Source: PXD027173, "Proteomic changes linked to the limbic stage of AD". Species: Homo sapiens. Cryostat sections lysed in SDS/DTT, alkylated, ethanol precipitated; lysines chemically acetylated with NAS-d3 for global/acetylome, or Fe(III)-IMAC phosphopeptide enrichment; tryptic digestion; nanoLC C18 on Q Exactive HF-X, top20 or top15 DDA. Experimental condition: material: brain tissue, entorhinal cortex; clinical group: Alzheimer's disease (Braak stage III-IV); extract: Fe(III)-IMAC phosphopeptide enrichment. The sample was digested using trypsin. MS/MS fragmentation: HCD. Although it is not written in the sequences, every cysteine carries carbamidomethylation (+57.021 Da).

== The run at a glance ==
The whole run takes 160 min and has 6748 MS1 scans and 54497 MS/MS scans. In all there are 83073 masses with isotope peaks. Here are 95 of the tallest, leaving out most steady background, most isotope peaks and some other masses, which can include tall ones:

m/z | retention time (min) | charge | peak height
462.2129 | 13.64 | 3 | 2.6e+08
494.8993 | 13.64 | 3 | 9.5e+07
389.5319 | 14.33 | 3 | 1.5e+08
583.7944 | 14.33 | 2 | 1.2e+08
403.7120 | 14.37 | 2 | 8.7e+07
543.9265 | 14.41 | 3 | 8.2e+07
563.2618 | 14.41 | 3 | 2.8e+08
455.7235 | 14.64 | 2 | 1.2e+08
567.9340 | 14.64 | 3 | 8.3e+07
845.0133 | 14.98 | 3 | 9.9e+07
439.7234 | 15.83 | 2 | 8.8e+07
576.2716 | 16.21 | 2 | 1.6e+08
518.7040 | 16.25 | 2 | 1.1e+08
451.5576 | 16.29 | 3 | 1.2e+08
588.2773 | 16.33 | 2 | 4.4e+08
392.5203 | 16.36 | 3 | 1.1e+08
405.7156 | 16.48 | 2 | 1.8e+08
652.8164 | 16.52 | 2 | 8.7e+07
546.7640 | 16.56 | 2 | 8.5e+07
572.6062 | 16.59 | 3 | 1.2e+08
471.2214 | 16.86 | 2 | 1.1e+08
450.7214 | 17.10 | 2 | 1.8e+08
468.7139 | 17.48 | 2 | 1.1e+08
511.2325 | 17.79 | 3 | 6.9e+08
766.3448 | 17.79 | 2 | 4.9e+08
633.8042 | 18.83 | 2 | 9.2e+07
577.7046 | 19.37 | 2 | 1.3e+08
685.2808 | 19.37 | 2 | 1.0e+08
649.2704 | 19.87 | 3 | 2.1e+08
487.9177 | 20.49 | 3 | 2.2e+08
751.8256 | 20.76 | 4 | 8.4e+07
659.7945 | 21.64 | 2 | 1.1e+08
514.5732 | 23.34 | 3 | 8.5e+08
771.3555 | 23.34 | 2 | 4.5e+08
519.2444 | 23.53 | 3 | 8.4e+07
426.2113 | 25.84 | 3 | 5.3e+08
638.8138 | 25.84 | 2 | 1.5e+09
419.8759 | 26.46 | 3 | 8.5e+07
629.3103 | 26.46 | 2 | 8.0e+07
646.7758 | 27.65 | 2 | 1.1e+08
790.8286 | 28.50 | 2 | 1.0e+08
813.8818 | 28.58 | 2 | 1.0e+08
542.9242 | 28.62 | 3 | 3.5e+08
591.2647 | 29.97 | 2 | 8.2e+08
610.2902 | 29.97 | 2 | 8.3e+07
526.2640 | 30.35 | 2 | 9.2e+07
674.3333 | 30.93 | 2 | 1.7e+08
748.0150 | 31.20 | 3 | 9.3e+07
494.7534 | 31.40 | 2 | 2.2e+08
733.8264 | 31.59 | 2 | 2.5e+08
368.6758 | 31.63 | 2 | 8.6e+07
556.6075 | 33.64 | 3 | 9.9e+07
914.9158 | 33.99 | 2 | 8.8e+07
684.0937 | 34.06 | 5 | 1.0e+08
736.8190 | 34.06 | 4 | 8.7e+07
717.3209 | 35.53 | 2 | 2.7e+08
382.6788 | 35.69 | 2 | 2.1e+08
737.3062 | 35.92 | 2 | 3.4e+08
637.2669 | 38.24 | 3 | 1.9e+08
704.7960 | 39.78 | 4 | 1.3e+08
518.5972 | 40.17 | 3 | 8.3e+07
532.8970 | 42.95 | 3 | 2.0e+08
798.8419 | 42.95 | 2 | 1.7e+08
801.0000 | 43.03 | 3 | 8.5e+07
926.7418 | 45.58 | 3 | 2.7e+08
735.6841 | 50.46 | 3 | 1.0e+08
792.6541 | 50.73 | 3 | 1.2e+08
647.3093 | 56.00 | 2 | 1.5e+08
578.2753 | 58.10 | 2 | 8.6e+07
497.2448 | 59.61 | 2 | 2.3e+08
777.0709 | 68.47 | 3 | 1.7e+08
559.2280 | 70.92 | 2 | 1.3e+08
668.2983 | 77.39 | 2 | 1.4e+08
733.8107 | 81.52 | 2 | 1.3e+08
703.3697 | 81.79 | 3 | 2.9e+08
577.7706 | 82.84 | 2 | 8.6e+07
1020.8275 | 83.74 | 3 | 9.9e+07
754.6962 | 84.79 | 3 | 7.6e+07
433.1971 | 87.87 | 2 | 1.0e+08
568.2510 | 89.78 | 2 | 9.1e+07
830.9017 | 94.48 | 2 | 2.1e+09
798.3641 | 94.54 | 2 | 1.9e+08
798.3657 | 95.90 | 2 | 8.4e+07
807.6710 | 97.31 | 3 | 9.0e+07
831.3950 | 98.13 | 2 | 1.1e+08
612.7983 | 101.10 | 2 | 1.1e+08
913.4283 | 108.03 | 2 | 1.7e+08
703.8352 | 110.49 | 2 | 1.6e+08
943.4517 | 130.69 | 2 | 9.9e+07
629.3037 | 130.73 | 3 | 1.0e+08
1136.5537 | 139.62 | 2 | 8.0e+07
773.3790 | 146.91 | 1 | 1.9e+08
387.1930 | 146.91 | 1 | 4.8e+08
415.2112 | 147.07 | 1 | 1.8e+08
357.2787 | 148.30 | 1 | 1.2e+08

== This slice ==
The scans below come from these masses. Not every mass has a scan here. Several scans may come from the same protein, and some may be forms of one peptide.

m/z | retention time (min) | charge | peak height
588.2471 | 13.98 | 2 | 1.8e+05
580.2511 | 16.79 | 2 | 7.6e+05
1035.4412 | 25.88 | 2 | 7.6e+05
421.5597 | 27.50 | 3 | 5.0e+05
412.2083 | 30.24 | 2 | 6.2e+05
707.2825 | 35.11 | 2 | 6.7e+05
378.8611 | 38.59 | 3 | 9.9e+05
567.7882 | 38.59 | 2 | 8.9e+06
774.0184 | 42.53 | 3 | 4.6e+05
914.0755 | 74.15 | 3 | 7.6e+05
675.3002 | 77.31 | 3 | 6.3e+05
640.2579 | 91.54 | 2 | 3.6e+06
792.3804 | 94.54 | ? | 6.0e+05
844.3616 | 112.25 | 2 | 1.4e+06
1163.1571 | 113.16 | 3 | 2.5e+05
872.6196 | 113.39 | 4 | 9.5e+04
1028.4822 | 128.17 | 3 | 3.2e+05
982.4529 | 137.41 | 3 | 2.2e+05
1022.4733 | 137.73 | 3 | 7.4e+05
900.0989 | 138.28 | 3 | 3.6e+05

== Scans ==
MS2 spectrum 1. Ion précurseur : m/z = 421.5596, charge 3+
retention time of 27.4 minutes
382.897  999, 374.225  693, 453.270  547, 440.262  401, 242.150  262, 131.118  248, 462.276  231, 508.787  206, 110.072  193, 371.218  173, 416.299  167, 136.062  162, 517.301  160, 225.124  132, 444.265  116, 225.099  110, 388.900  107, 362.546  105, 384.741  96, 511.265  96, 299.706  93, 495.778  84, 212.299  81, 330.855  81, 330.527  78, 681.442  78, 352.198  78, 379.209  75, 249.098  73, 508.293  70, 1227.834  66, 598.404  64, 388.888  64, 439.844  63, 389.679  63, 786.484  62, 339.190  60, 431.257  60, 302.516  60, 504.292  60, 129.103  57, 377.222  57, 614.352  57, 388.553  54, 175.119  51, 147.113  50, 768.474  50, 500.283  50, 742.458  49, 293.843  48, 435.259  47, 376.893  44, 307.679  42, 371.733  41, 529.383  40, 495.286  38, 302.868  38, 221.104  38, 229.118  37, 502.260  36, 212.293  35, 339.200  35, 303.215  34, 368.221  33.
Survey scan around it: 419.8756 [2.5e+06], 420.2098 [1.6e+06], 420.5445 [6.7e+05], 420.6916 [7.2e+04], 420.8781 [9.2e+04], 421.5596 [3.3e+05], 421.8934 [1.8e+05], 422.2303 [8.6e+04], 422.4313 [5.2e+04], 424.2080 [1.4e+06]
Candidates: {"LQHSTS(ph)ILRK": 0.90, "LQHS(ph)TSILRK": 0.05}
Protein: IQ motif and SEC7 domain-containing protein 1 (IQSEC1, Q6DN90)
Matched peaks (first sequence):
242.15 b2
462.28 y8-H3PO4 2+
110.07 Imm-H
416.30 y3
225.12 b2-NH3
388.90 precursor-H3PO4 3+
511.27 y8 2+
299.71 y5-H3PO4 2+
379.21 b3
598.40 y5-H3PO4
786.48 y7-H3PO4
129.10 y1-H2O
147.11 y1
529.38 y4
502.26 y8-H2O 2+
303.22 y2

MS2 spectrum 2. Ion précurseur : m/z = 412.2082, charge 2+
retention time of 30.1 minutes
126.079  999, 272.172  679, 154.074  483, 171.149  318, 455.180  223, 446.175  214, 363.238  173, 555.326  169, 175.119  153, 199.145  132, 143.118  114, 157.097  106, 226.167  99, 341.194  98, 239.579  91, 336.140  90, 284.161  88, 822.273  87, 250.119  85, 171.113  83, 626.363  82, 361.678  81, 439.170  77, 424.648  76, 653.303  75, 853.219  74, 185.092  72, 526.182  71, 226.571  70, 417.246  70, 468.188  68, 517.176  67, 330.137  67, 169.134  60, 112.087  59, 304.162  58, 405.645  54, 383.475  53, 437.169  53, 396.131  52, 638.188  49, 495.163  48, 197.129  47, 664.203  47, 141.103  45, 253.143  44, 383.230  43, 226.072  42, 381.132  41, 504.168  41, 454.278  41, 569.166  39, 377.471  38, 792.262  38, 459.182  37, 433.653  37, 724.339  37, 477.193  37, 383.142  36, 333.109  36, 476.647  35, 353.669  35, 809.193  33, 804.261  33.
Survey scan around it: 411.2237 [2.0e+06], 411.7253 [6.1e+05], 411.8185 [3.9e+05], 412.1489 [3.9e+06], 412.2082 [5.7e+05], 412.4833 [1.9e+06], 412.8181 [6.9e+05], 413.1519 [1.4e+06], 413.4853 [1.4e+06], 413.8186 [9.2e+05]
Candidates: {"VATIS(ph)PR": 0.99}
Protein: Tau-tubulin kinase 1 (TTBK1, Q5TCY1)
Matched peaks:
272.17 y2
555.33 y5-H3PO4
175.12 y1
143.12 a2
341.19 y3-H3PO4
171.11 b2
626.36 y6-H3PO4
439.17 y3
653.30 y5
112.09 Imm-R-NH3
454.28 y4-H3PO4
724.34 y6
353.67 y6-H2O 2+

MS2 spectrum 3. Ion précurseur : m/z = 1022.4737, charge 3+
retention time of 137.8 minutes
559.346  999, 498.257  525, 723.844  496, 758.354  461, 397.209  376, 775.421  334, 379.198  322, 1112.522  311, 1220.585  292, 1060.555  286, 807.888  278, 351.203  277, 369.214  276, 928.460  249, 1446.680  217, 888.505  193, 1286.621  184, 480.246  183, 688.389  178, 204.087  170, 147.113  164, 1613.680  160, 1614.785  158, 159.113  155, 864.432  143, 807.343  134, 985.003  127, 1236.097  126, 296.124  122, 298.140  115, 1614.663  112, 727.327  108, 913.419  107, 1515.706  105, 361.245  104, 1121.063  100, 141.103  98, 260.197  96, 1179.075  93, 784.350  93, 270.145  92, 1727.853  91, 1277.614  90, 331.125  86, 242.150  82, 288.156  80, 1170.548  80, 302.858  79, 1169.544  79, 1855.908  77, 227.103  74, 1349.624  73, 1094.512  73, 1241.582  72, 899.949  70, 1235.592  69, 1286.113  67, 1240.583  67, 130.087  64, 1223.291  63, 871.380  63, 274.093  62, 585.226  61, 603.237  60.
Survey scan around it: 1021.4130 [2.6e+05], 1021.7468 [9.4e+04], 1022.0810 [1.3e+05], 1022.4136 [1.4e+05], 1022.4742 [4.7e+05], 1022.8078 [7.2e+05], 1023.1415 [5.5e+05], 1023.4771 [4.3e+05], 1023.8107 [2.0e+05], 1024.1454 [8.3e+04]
Candidates: {"(pyro)-QVSVTNDGSQLGALVS(ph)PECGDLSEPTTLK": 0.99}
Protein: IQ motif and SEC7 domain-containing protein 1 (IQSEC1, Q6DN90)
Matched peaks:
559.35 y5
498.26 b5
723.84 y13 2+
758.35 y14-H3PO4 2+
397.21 b4
775.42 y7
379.20 b4-H2O
1112.52 b11
1220.59 y11
1060.56 y10
807.89 y15-H3PO4 2+
369.21 a4
928.46 y18-H3PO4 2+
1446.68 y13
888.51 y8
1286.62 y25-H3PO4 2+ 13C
480.25 b5-H2O
688.39 y6
147.11 y1
1613.68 y14
864.43 y16-H3PO4 2+
807.34 y14 2+
985.00 y19-H3PO4 2+
1236.10 y24-H3PO4 2+ 13C
298.14 b3
727.33 b7
913.42 y16 2+
1515.71 y14-H3PO4
361.25 y3
1121.06 y22-H3PO4 2+
260.20 y2
784.35 b8
270.15 a3
1727.85 y16-H3PO4
331.13 int TND
242.15 int QL
288.16 int SVT
1170.55 b12 13C
1169.54 b12
1855.91 y18-H3PO4
227.10 int PE
1349.62 y12
1094.51 b11-H2O
1241.58 b13 13C
899.95 y17-H3PO4 2+
1235.59 y24-H3PO4 2+
1286.11 y25-H3PO4 2+
1240.58 b13
130.09 y1-NH3
871.38 b9

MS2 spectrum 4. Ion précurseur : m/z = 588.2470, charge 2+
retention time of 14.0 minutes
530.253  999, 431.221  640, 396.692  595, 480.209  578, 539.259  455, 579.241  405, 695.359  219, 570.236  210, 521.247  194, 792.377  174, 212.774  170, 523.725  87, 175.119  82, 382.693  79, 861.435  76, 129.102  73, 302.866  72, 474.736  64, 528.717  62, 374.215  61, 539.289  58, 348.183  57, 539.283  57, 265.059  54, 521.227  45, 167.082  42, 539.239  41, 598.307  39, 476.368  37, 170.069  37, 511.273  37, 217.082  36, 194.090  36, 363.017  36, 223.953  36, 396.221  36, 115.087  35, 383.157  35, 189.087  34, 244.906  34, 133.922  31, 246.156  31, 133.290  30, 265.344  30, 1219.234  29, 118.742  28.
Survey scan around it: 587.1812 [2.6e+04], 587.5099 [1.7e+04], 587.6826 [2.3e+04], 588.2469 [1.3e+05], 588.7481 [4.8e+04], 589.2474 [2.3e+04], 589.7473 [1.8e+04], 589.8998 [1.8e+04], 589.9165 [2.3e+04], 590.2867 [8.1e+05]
Candidates: {"ESPS(ph)PSHQAR": 0.99}
Protein: Tau-tubulin kinase 1 (TTBK1, Q5TCY1)
Matched peaks:
431.22 y8-H3PO4 2+
480.21 y8 2+
539.26 precursor-H3PO4 2+
579.24 precursor-H2O 2+
695.36 y6
521.25 int PSHQA
523.73 y9 2+
175.12 y1
382.69 y7-H3PO4 2+
861.44 y8-H3PO4
474.74 y9-H3PO4 2+
374.22 y3
348.18 y6 2+
265.06 int PS(ph)
598.31 y5
511.27 y4
217.08 b2
383.16 b4-H3PO4
189.09 a2
246.16 y2

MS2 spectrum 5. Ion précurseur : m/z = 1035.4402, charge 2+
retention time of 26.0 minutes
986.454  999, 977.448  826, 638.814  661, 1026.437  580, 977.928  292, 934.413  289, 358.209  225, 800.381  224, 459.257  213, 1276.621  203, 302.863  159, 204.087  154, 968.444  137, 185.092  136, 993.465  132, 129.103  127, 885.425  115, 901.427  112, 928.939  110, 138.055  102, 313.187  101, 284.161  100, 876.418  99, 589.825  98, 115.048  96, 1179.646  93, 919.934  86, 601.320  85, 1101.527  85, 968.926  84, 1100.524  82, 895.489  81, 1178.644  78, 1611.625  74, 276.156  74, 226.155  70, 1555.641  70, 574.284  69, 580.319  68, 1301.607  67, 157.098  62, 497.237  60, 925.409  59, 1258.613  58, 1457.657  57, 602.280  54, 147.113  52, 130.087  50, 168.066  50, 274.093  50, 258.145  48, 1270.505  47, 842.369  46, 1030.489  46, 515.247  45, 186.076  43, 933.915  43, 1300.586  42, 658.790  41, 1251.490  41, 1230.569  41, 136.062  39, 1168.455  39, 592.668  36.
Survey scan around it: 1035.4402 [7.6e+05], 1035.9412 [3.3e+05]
Candidates: {"DSPSKSS(ph)AEAQTPEDTPNK selected as M+1": 0.90}
Protein: Trans-Golgi network integral membrane protein 2 (TGOLN2, O43493)
Matched peaks:
1026.44 precursor-NH3 2+
934.41 y17 2+ 13C
358.21 y3
800.38 y7
459.26 y4
129.10 y1-H2O
901.43 y8
313.19 int PSK
1101.53 y10 13C
1100.52 y10
574.28 y5
497.24 b5-H2O
602.28 b6
147.11 y1
130.09 y1-NH3
515.25 b5
933.92 y17 2+
1251.49 b12-H2O
1168.46 b11

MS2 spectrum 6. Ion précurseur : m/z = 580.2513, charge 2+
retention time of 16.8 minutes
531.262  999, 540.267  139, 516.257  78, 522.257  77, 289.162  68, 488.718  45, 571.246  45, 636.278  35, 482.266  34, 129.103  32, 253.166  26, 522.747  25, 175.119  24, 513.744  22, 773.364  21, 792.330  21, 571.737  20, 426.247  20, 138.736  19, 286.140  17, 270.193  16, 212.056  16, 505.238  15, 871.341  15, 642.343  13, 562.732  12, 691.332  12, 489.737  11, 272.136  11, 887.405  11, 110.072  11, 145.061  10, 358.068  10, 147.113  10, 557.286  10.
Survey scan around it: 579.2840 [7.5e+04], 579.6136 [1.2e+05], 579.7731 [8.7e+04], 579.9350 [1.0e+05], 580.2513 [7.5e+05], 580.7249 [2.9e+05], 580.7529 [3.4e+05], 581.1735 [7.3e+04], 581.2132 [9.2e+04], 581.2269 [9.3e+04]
Candidates: {"LRS(ph)SMSENR": 0.50, "LRSS(ph)MSENR": 0.50}
Protein: IQ motif and SEC7 domain-containing protein 1 (IQSEC1, Q6DN90)
Matched peaks (first sequence):
531.26 precursor-H3PO4 2+
289.16 y2
571.25 precursor-H2O 2+
636.28 y5
253.17 b2-NH3
175.12 y1
773.36 b7-H3PO4
792.33 y7-H3PO4
571.74 precursor-NH3 2+
426.25 b4-H3PO4
270.19 b2
505.24 y4
871.34 b7
272.14 y2-NH3
887.41 b8-H3PO4
557.29 b5-H3PO4

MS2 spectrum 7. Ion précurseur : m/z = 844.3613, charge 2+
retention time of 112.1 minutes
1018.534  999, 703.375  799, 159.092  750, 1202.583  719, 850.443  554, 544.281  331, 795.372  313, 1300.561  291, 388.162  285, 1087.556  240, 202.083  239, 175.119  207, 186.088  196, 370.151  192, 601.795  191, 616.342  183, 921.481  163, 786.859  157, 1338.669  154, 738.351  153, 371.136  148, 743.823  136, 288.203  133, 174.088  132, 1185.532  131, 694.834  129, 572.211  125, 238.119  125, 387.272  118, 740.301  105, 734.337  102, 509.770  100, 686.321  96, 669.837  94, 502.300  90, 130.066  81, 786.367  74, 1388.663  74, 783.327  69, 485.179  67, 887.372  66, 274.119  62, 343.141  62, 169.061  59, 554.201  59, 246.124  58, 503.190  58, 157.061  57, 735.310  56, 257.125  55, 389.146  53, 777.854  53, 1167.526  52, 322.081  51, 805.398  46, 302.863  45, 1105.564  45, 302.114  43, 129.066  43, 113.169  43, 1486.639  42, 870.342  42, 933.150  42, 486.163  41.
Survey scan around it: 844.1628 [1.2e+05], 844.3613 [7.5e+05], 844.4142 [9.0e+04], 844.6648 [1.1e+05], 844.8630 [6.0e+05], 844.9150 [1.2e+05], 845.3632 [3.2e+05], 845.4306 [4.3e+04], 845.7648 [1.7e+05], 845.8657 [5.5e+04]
Candidates: {"NSWDS(ph)PAFSNDVIR": 0.99}
Protein: IQ motif and SEC7 domain-containing protein 1 (IQSEC1, Q6DN90)
Matched peaks:
1018.53 y9
703.38 y6
159.09 Imm-W
1202.58 y11-H3PO4
850.44 y7
544.28 y10-H3PO4 2+
795.37 precursor-H3PO4 2+
1300.56 y11
388.16 b3
1087.56 y10-H3PO4
202.08 b2
175.12 y1
370.15 b3-H2O
601.80 y11-H3PO4 2+
616.34 y5
921.48 y8
738.35 y13-H3PO4 2+
371.14 b3-NH3
743.82 y12 2+
288.20 y2
174.09 a2
1185.53 y10
694.83 y12-H3PO4 2+
572.21 b5-H3PO4
387.27 y3
740.30 b7-H3PO4
509.77 y9 2+
502.30 y4
1388.66 y12-H3PO4
485.18 b4-H2O
887.37 b8-H3PO4
274.12 int SW
246.12 int SW-CO
503.19 b4
735.31 y12-NH3 2+
389.15 int SWD
1167.53 y10-H2O
302.11 int WD
1486.64 y12
486.16 b4-NH3

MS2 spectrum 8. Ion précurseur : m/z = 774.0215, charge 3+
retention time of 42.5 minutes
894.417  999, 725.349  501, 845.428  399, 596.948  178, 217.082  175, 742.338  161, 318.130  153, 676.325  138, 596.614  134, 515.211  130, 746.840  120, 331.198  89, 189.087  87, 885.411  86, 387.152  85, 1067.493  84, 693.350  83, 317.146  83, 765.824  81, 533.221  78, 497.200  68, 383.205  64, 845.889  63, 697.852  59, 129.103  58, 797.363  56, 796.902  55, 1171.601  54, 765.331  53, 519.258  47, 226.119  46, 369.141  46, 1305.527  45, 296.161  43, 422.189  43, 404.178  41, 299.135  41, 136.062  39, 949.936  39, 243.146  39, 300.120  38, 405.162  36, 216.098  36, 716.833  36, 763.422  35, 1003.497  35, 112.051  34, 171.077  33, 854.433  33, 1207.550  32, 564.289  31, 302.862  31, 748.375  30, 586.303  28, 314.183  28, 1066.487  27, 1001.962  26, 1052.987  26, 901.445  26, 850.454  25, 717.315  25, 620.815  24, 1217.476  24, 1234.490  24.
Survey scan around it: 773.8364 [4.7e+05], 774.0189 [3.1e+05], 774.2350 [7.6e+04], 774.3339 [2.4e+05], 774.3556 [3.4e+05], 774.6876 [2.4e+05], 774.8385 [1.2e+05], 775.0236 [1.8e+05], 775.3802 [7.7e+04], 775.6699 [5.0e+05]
Candidates: {"SETSQPPTPGS(ph)PSHSPLHSGPR": 0.98}
Protein: Tau-tubulin kinase 1 (TTBK1, Q5TCY1)
Matched peaks:
894.42 y17 2+
845.43 y17-H3PO4 2+
217.08 b2
318.13 b3
515.21 b5-H2O
746.84 y14 2+
189.09 a2
885.41 y17-H2O 2+
387.15 b4-H2O
317.15 int TSQ
533.22 b5
845.89 y16 2+
697.85 y14-H3PO4 2+
797.36 y15 2+
796.90 y16-H3PO4 2+
1171.60 y11
226.12 int QP
296.16 int PPT
299.14 int TSQ-H2O
949.94 y18-NH3 2+
300.12 b3-H2O
405.16 b4
216.10 int SQ
763.42 y7
1003.50 y20-H3PO4 2+
748.38 y15-H3PO4 2+
586.30 y11 2+
1001.96 y19 2+
850.45 y8
620.82 y12-H3PO4 2+

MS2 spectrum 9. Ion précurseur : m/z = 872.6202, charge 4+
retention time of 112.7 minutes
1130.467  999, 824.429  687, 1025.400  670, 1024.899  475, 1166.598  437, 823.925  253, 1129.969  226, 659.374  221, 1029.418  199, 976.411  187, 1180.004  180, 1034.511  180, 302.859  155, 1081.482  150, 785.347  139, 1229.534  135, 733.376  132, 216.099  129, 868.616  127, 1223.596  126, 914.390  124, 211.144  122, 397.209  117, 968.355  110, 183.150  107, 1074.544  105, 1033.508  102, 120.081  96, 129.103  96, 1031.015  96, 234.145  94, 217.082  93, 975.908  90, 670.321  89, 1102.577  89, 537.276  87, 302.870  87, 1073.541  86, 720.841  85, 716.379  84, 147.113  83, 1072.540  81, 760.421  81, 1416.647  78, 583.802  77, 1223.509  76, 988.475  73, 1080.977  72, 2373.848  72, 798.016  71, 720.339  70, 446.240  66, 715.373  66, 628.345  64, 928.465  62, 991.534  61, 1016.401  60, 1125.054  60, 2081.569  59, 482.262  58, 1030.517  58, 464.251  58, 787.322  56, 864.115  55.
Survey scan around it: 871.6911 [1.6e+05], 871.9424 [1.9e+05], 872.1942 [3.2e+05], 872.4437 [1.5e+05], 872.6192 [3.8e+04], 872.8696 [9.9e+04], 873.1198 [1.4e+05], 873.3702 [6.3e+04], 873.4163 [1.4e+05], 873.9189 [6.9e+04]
Candidates: {"HSAESSTSEDNS(ph)PEHPYLPLVTDEDSWYSK": 0.60, "HS(ph)AESSTSEDNSPEHPYLPLVTDEDSWYSK": 0.15, "HSAES(ph)STSEDNSPEHPYLPLVTDEDSWYSK": 0.05}
Protein: RUN domain-containing protein 3A (RUNDC3A, Q59EK9), if the peptide is right
Matched peaks (first sequence):
1130.47 y9
1025.40 b18 2+ 13C
1024.90 b18 2+
1129.97 b20 2+
1029.42 y8
976.41 b18-H3PO4 2+ 13C
1081.48 b20-H3PO4 2+ 13C
785.35 y6
1229.53 y10
914.39 y7
397.21 y3
968.36 b17 2+
129.10 y1-H2O
234.15 y2
975.91 b18-H3PO4 2+
670.32 y5
720.84 y12 2+ 13C
147.11 y1
1080.98 b20-H3PO4 2+
720.34 y12 2+
787.32 b8

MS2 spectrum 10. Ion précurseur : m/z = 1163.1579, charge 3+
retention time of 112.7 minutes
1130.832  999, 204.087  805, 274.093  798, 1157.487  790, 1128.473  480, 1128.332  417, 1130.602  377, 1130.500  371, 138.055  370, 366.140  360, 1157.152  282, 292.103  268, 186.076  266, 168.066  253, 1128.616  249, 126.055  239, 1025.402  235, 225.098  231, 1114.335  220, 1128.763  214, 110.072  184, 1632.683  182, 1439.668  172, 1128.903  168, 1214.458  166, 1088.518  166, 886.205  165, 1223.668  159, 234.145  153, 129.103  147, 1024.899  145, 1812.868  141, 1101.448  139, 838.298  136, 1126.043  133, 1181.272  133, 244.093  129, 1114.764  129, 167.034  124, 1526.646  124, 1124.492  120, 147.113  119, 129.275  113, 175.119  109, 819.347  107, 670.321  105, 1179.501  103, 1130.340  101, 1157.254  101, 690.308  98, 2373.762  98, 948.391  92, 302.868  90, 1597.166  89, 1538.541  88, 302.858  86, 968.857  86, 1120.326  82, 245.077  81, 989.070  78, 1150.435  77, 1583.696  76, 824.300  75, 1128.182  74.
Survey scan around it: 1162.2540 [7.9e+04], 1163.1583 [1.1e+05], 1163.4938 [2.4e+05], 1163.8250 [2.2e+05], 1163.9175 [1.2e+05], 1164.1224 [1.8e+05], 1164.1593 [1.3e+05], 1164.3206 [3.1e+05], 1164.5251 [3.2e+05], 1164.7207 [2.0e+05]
Candidates: {"HSAES(ph)STSEDNSPEHPYLPLVTDEDSWYSK": 0.35, "HSAESS(ph)TSEDNSPEHPYLPLVTDEDSWYSK": 0.20, "HSAESSTSEDNS(ph)PEHPYLPLVTDEDSWYSK": 0.15, "HSAESSTS(ph)EDNSPEHPYLPLVTDEDSWYSK": 0.10}
Protein: RUN domain-containing protein 3A (RUNDC3A, Q59EK9), if the peptide is right
Matched peaks (first sequence):
1130.83 precursor-H3PO4 3+ 13C
204.09 b4-H2O 2+
1157.49 precursor-NH3 3+
1130.50 precursor-H3PO4 3+
1157.15 precursor-H2O 3+
1025.40 b18 2+ 13C
225.10 b2
110.07 Imm-H
1439.67 y12
1214.46 b12-H3PO4
1088.52 y18 2+
234.15 y2
129.10 y1-H2O
1024.90 b18 2+
1812.87 y15
838.30 b15 2+
147.11 y1
670.32 y5
1179.50 b21 2+
1538.54 b14

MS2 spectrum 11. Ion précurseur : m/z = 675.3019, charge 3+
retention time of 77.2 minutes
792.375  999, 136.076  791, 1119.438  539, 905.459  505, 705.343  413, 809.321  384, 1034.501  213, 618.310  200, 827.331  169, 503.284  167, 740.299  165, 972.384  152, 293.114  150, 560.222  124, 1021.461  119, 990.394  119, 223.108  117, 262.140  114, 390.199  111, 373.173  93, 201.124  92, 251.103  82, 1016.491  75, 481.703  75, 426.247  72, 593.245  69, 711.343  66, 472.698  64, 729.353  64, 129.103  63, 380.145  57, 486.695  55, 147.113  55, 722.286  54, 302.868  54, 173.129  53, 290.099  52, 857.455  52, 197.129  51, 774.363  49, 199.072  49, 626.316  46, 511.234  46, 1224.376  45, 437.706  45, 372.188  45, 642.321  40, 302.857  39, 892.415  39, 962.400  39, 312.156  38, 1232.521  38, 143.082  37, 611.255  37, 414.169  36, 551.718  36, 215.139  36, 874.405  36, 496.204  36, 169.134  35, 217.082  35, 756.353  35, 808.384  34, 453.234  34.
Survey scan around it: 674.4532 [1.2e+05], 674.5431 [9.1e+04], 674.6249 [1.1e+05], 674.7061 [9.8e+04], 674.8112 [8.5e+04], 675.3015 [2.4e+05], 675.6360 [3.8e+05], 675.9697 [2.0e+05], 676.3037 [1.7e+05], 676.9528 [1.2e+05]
Candidates: {"SRS(ph)LSESYELSSDLQDK": 0.80, "S(ph)RSLSESYELSSDLQDK": 0.15}
Protein: IQ motif and SEC7 domain-containing protein 1 (IQSEC1, Q6DN90)
Matched peaks (first sequence):
792.38 y7
136.08 Imm-Y
1119.44 b9
905.46 y8
705.34 y6
809.32 b7-H2O
1034.50 y9
618.31 y5
827.33 b7
503.28 y4
740.30 b6
972.38 b8-H2O
293.11 int YE
560.22 b9 2+
1021.46 b9-H3PO4
990.39 b8
223.11 int SY-CO
262.14 y2
390.20 y3
373.17 y3-NH3
201.12 int LS
251.10 int SY
1016.49 y9-H2O
426.25 b4-H3PO4
593.25 b5-H2O
729.35 b7-H3PO4
129.10 y1-H2O
380.15 int ESY
486.70 b8-H2O 2+
147.11 y1
722.29 b6-H2O
173.13 int LS-CO
290.10 int SSD
774.36 y7-H2O
199.07 int SE-H2O
511.23 b9-H3PO4 2+
372.19 y3-H2O
642.32 b6-H3PO4
892.42 b8-H3PO4
962.40 a8
1232.52 b10
611.26 b5
414.17 b7 2+
217.08 int SE
453.23 y8 2+

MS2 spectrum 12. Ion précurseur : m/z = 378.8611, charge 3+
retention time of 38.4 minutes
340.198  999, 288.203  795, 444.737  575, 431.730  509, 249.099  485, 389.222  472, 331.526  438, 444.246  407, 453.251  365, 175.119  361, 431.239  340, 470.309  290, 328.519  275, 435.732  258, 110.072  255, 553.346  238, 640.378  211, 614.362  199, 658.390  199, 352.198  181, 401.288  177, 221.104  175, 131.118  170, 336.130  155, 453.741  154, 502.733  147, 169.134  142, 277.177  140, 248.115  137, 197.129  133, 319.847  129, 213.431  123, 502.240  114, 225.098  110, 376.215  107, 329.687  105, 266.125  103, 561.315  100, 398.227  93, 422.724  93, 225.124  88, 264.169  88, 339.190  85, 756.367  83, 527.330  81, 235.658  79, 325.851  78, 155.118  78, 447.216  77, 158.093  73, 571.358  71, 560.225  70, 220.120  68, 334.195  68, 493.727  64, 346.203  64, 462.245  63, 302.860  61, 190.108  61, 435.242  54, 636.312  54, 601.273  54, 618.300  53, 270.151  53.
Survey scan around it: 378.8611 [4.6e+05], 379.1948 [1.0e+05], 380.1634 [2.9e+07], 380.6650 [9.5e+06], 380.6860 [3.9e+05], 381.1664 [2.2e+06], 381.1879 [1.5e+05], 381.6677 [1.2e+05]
Compared with scan 1, this peptide measures about 128.10 Da lighter. Shifted by that mass, divided by the ion's charge: that scan's y2 to 175.12 (y1 here), y3 to 288.20 (y2 here), y4 to 401.29 (y3 here), y8 2+ to 447.22 (y7 2+ here).
Candidates: {"LQHSTS(ph)ILR": 0.95}
Protein: IQ motif and SEC7 domain-containing protein 1 (IQSEC1, Q6DN90)
Matched peaks:
288.20 y2
175.12 y1
470.31 y4-H3PO4
110.07 Imm-H
658.39 y6-H3PO4
401.29 y3
502.73 y8-NH3 2+
502.24 y8-H2O 2+
398.23 y7-H3PO4 2+
225.12 b2-NH3
756.37 y6
235.66 y4-H3PO4 2+
447.22 y7 2+
158.09 y1-NH3
571.36 y5-H3PO4
346.20 precursor-H3PO4 3+
190.11 b3 2+
636.31 b6-H3PO4

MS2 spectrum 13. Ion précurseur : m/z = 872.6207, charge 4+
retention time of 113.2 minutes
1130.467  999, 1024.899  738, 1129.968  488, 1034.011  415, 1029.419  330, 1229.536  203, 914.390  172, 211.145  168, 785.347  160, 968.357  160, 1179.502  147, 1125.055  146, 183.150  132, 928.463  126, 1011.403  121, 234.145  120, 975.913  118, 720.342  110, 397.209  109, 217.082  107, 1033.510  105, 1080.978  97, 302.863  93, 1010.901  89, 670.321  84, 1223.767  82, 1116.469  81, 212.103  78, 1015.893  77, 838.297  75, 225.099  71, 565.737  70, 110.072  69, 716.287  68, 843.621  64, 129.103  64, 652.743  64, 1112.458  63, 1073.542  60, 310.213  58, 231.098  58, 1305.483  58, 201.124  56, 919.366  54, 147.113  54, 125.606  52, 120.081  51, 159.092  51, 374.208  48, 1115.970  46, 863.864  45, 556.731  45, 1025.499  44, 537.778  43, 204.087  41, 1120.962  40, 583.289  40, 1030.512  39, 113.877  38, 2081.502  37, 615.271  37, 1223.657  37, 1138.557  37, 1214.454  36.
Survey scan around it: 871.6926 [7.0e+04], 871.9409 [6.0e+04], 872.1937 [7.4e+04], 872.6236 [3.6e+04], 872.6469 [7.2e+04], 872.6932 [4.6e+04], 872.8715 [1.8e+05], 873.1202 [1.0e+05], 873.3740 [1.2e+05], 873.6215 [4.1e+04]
Candidates: {"HSAESSTSEDNS(ph)PEHPYLPLVTDEDSWYSK": 0.45, "HSAES(ph)STSEDNSPEHPYLPLVTDEDSWYSK": 0.20, "HSAESS(ph)TSEDNSPEHPYLPLVTDEDSWYSK": 0.15, "HSAESSTS(ph)EDNSPEHPYLPLVTDEDSWYSK": 0.10}
Protein: RUN domain-containing protein 3A (RUNDC3A, Q59EK9)
Matched peaks (first sequence):
1130.47 y9
1024.90 b18 2+
1129.97 b20 2+
1029.42 y8
1229.54 y10
914.39 y7
211.15 int LP
785.35 y6
968.36 b17 2+
1179.50 b21 2+
183.15 int LP-CO
1011.40 y8-H2O
234.15 y2
975.91 b18-H3PO4 2+
720.34 y12 2+
397.21 y3
217.08 int ES
1080.98 b20-H3PO4 2+
670.32 y5
1015.89 b18-H2O 2+
838.30 b15 2+
225.10 b2
565.74 y9 2+
110.07 Imm-H
129.10 y1-H2O
1112.46 y9-H2O
310.21 int PLV
201.12 int VT
919.37 b17-H3PO4 2+
147.11 y1
159.09 Imm-W
374.21 int PYL
556.73 y9-H2O 2+
204.09 b4-H2O 2+
1120.96 b20-H2O 2+
583.29 y4
615.27 y10 2+
1214.45 b12-H3PO4

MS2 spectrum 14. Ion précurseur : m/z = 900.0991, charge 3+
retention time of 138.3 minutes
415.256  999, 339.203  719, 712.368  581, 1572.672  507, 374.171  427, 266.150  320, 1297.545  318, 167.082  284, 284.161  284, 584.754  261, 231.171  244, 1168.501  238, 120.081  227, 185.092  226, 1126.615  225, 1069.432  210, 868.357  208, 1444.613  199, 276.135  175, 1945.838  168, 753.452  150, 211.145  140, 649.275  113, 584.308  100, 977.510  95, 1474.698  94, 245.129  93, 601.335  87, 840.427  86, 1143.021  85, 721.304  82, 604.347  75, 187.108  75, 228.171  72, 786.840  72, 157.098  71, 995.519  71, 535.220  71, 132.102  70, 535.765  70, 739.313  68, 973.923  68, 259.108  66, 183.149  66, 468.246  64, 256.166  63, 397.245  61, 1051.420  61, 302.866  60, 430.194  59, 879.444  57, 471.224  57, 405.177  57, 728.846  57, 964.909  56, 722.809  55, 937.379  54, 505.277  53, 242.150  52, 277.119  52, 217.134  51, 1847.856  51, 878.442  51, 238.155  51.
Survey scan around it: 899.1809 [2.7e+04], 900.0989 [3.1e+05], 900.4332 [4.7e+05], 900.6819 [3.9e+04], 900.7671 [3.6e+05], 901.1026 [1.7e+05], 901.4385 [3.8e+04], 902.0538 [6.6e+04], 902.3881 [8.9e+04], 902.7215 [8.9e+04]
Candidates: {"RSS(ph)AGSLESNVEFQPFEPLQPSVL": 0.30, "RS(ph)SAGSLESNVEFQPFEPLQPSVL": 0.30, "RSSAGS(ph)LESNVEFQPFEPLQPSVL": 0.25}
Protein: IQ motif and SEC7 domain-containing protein 1 (IQSEC1, Q6DN90)
Matched peaks (first sequence):
415.26 y4
339.20 int PLQ
712.37 int PFEPLQ
1572.67 b14
374.17 int PFE
266.15 int PSV-H2O
1297.55 b12
167.08 int PS-H2O
284.16 int PSV
584.75 b11 2+
231.17 y2
1168.50 b11
120.08 Imm-F
185.09 int PS
1126.62 y10
1069.43 b10
868.36 b8
1444.61 b13
276.14 int FQ
1945.84 b17
753.45 y7
211.15 int PL
649.28 b12 2+
584.31 int PFEPL
1474.70 b14-H3PO4
245.13 int PF
721.30 b7-H2O
187.11 int SV
786.84 b14 2+
157.10 int PS-CO
535.22 b10 2+
132.10 y1
535.77 b11-H3PO4 2+
739.31 b7
259.11 int EF-H2O
183.15 int PL-CO
468.25 int EPLQ
397.25 y4-H2O
1051.42 b10-H2O
430.19 int ESNV
471.22 int PFEP
405.18 int EFQ
964.91 b17-NH3 2+
722.81 b13 2+
937.38 b9-H2O
242.15 int LQ
277.12 int EF
217.13 int PF-CO
1847.86 b17-H3PO4

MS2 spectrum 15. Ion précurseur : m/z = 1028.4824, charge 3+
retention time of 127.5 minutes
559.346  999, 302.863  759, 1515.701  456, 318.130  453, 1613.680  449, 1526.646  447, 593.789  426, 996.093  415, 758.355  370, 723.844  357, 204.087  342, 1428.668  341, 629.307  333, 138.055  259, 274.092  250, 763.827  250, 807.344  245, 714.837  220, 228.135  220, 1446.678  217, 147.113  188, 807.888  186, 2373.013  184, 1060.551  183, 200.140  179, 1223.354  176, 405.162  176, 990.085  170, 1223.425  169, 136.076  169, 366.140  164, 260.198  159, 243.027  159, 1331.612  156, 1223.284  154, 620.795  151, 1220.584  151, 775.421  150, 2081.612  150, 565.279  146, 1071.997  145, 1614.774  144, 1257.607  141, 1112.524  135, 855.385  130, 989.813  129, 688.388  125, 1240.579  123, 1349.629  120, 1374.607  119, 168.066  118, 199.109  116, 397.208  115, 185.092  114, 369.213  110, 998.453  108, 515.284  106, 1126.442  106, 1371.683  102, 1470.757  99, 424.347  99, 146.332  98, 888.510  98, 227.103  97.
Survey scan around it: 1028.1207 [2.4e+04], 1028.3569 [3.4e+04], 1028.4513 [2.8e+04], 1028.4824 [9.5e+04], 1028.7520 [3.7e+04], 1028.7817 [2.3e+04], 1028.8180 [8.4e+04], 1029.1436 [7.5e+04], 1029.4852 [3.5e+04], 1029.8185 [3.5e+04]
Candidates: {"QVSVTNDGSQLGALVS(ph)PECGDLSEPTTLK selected as M+1": 0.99}
Protein: IQ motif and SEC7 domain-containing protein 1 (IQSEC1, Q6DN90)
Matched peaks:
559.35 y5
1515.70 y14-H3PO4
1613.68 y14
758.36 y14-H3PO4 2+
723.84 y13 2+
1428.67 y13-H2O
807.34 y14 2+
714.84 y13-H2O 2+
228.14 b2
1446.68 y13
147.11 y1
807.89 y15-H3PO4 2+
1060.55 y10
200.14 a2
260.20 y2
1331.61 y12-H2O
1220.58 y11
775.42 y7
1614.77 y15-H3PO4
1257.61 b13
1112.52 b11-NH3
688.39 y6
1240.58 b13-NH3
1349.63 y12
199.11 int PT
397.21 b4-NH3
998.45 b10-H2O
515.28 b5
888.51 y8
227.10 int PE

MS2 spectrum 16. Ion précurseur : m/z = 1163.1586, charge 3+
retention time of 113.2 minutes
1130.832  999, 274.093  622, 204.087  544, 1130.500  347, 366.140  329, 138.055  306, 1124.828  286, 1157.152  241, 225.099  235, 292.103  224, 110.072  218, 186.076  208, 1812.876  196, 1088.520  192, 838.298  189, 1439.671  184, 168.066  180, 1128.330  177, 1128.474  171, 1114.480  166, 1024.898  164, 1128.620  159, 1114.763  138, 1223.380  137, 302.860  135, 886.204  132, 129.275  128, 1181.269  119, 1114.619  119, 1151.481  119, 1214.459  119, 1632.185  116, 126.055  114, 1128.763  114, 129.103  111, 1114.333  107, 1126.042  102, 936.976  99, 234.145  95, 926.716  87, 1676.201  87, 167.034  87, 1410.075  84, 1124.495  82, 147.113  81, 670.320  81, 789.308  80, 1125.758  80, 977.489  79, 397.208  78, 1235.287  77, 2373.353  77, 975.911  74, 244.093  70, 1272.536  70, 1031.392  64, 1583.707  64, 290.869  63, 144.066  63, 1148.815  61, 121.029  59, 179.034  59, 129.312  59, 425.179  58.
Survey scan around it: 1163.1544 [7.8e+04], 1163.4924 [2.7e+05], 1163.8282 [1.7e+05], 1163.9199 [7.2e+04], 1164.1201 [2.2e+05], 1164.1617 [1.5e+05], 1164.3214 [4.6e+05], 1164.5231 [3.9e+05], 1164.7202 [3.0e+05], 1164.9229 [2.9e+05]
Candidates: {"HSAESSTSEDNS(ph)PEHPYLPLVTDEDSWYSK": 0.85}
Protein: RUN domain-containing protein 3A (RUNDC3A, Q59EK9)
Matched peaks:
1130.83 precursor-H3PO4 3+ 13C
204.09 b4-H2O 2+
1130.50 precursor-H3PO4 3+
1157.15 precursor-H2O 3+
225.10 b2
110.07 Imm-H
1812.88 y15
1088.52 y18 2+
838.30 b15 2+
1439.67 y12
1024.90 b18 2+
1214.46 b12-H3PO4
1632.19 y28 2+
129.10 y1-H2O
234.15 y2
147.11 y1
670.32 y5
789.31 b15-H3PO4 2+
397.21 y3
975.91 b18-H3PO4 2+
1031.39 b10
425.18 b4

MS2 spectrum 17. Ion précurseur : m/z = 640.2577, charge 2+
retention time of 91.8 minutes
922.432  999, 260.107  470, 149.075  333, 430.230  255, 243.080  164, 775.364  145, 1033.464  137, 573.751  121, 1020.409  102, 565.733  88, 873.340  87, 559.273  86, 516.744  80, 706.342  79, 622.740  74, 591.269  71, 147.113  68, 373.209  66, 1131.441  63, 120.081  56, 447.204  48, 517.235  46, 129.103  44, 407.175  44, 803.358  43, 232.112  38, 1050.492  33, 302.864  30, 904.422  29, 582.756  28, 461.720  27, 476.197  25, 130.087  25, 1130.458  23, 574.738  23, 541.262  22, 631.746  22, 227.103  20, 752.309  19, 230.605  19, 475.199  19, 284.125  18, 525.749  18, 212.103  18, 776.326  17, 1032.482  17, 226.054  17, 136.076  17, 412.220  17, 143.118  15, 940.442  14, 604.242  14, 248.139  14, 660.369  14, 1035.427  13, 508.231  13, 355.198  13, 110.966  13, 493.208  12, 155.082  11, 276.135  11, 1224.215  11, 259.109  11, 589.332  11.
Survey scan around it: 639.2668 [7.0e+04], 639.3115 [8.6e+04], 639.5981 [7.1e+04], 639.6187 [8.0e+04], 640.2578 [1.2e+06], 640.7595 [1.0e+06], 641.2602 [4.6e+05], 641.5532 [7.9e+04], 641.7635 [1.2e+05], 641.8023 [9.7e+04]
Candidates: {"MQFS(ph)FEGPEK": 0.99}
Protein: IQ motif and SEC7 domain-containing protein 1 (IQSEC1, Q6DN90)
Matched peaks:
922.43 y8-H3PO4
260.11 b2
430.23 y4
243.08 b2-NH3
775.36 y7-H3PO4
1020.41 y8
565.73 y9-H2O 2+
873.34 y7
559.27 y5
706.34 y6
591.27 precursor-H3PO4 2+
147.11 y1
373.21 y3
1131.44 y9-NH3
120.08 Imm-F
129.10 y1-H2O
407.18 b3
232.11 a2
1050.49 y9-H3PO4
461.72 y8-H3PO4 2+
476.20 b4-H3PO4
130.09 y1-NH3
1130.46 y9-H2O
574.74 y9 2+
541.26 y5-H2O
631.75 precursor-NH3 2+
227.10 int PE
752.31 b6-H3PO4
284.13 int EGP
525.75 y9-H3PO4 2+
412.22 y4-H2O
248.14 int QF-CO
1035.43 b9-H3PO4
355.20 y3-H2O
155.08 int GP
276.14 int QF

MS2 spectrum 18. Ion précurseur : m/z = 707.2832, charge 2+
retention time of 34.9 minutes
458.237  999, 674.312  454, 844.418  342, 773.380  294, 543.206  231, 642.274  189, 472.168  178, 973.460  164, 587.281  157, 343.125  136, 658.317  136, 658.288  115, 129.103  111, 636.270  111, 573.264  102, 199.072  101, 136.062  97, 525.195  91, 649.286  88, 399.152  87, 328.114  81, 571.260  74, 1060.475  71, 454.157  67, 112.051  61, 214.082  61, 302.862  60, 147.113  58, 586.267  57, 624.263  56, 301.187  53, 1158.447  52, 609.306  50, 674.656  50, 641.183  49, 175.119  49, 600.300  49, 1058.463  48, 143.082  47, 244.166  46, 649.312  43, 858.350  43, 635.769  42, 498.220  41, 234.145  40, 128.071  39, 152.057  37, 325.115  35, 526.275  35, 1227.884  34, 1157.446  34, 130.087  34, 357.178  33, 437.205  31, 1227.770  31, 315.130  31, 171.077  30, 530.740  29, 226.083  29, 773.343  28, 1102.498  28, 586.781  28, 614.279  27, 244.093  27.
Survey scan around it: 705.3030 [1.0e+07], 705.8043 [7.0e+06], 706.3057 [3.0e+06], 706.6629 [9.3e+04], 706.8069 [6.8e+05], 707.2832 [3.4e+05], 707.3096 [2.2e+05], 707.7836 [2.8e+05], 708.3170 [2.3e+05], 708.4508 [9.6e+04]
Candidates: {"SGS(ph)EEAVTDPGER": 0.90, "S(ph)GSEEAVTDPGER": 0.05}
Protein: Piezo-type mechanosensitive ion channel component 1 (PIEZO1, Q92508)
Matched peaks (first sequence):
458.24 y4
674.31 y6
844.42 y8
773.38 y7
543.21 b6-H3PO4
642.27 b7-H3PO4
472.17 b5-H3PO4
973.46 y9
343.13 b4-H3PO4
658.29 precursor-H3PO4 2+
573.26 y5
399.15 int DPGE
214.08 b3-H3PO4
586.27 y11-H3PO4 2+
641.18 b6
175.12 y1
858.35 b9-H3PO4
1102.50 y10

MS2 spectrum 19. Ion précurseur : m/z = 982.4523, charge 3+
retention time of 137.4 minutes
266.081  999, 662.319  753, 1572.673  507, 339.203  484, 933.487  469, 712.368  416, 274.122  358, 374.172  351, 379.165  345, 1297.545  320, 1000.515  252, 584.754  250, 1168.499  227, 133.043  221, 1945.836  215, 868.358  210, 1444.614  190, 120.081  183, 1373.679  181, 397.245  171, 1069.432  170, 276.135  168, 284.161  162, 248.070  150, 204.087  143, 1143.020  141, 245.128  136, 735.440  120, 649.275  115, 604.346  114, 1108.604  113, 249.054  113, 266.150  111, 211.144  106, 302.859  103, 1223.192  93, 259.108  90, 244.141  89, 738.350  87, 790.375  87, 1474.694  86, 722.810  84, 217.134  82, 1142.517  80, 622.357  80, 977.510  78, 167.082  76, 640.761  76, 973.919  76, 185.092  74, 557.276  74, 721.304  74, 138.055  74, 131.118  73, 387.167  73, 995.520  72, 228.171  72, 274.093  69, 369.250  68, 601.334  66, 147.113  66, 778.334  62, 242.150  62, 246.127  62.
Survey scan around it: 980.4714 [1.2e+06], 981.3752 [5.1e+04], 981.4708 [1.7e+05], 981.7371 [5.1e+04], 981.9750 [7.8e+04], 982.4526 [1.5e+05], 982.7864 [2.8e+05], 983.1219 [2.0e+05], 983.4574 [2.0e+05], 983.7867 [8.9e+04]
Candidates: {"RSS(ph)AGSLESNVEFQPFEPLQPSVLCS": 0.50, "RSSAGS(ph)LESNVEFQPFEPLQPSVLCS": 0.30, "RS(ph)SAGSLESNVEFQPFEPLQPSVLCS": 0.10}
Protein: IQ motif and SEC7 domain-containing protein 1 (IQSEC1, Q6DN90)
Matched peaks (first sequence):
266.08 y2
662.32 y6
1572.67 b14
339.20 int PLQ
712.37 int PFEPLQ
274.12 int LC
374.17 int PFE
379.17 y3
1297.55 b12
1000.52 y9
584.75 b11 2+
1168.50 b11
133.04 Imm-C(cam)
1945.84 b17
868.36 b8
1444.61 b13
120.08 Imm-F
1373.68 y12
397.25 int PSVL
1069.43 b10
276.14 int FQ
284.16 int PSV
248.07 y2-H2O
1143.02 b20 2+ 13C
245.13 int PF
649.28 b12 2+
266.15 int PSV-H2O
211.14 int PL
244.14 b2
790.38 y7
1474.69 b14-H3PO4
722.81 b13 2+
217.13 int PF-CO
1142.52 b20 2+
622.36 int PLQPSV
167.08 int PS-H2O
640.76 b12-NH3 2+
185.09 int PS
557.28 int PSVLC
721.30 b7-H2O
242.15 int LQ
246.13 int LC-CO

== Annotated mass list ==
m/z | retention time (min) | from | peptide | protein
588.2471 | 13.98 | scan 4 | ESPS(ph)PSHQAR | TTBK1
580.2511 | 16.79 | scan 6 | LRS(ph)SMSENR (site uncertain) | IQSEC1
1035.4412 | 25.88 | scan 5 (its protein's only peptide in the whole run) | DSPSKSS(ph)AEAQTPEDTPNK selected as M+1 | TGOLN2 (rests on one peptide)
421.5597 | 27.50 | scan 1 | LQHSTS(ph)ILRK (site uncertain) | IQSEC1
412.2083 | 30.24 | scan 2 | VATIS(ph)PR | TTBK1
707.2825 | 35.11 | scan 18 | SGS(ph)EEAVTDPGER (site uncertain) | PIEZO1
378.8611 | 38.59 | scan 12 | LQHSTS(ph)ILR | IQSEC1
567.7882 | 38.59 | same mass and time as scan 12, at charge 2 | LQHSTS(ph)ILR | IQSEC1
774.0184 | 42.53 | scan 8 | SETSQPPTPGS(ph)PSHSPLHSGPR | TTBK1
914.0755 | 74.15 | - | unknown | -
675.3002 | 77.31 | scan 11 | SRS(ph)LSESYELSSDLQDK (site uncertain) | IQSEC1
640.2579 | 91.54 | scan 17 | MQFS(ph)FEGPEK | IQSEC1
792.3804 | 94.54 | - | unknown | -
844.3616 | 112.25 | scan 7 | NSWDS(ph)PAFSNDVIR | IQSEC1
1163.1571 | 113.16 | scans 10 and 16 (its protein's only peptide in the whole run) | HSAESSTSEDNS(ph)PEHPYLPLVTDEDSWYSK | RUNDC3A (rests on one peptide)
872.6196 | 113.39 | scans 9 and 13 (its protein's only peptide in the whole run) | HSAESSTSEDNS(ph)PEHPYLPLVTDEDSWYSK (uncertain) | RUNDC3A, if the peptide is right (rests on one peptide)
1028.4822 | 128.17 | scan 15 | QVSVTNDGSQLGALVS(ph)PECGDLSEPTTLK selected as M+1 | IQSEC1
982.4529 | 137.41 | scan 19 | RSS(ph)AGSLESNVEFQPFEPLQPSVLCS (site uncertain) | IQSEC1
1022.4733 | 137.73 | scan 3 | (pyro)-QVSVTNDGSQLGALVS(ph)PECGDLSEPTTLK | IQSEC1
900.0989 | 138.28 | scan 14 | RSS(ph)AGSLESNVEFQPFEPLQPSVL (site uncertain) | IQSEC1

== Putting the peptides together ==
- Scans 1, 3, 6, 7, 11, 12, 14, 15, 17 and 19: 9 peptides of IQ motif and SEC7 domain-containing protein 1 (IQSEC1, Q6DN90). These scans cover residues 84-93, 103-119, 157-165, 177-186, 196-224, 511-524 and 938-963 of its 963 residues.
- Scans 2, 4 and 8: 3 peptides of Tau-tubulin kinase 1 (TTBK1, Q5TCY1). These scans cover residues 627-648, 1037-1043 and 1258-1267 of its 1321 residues.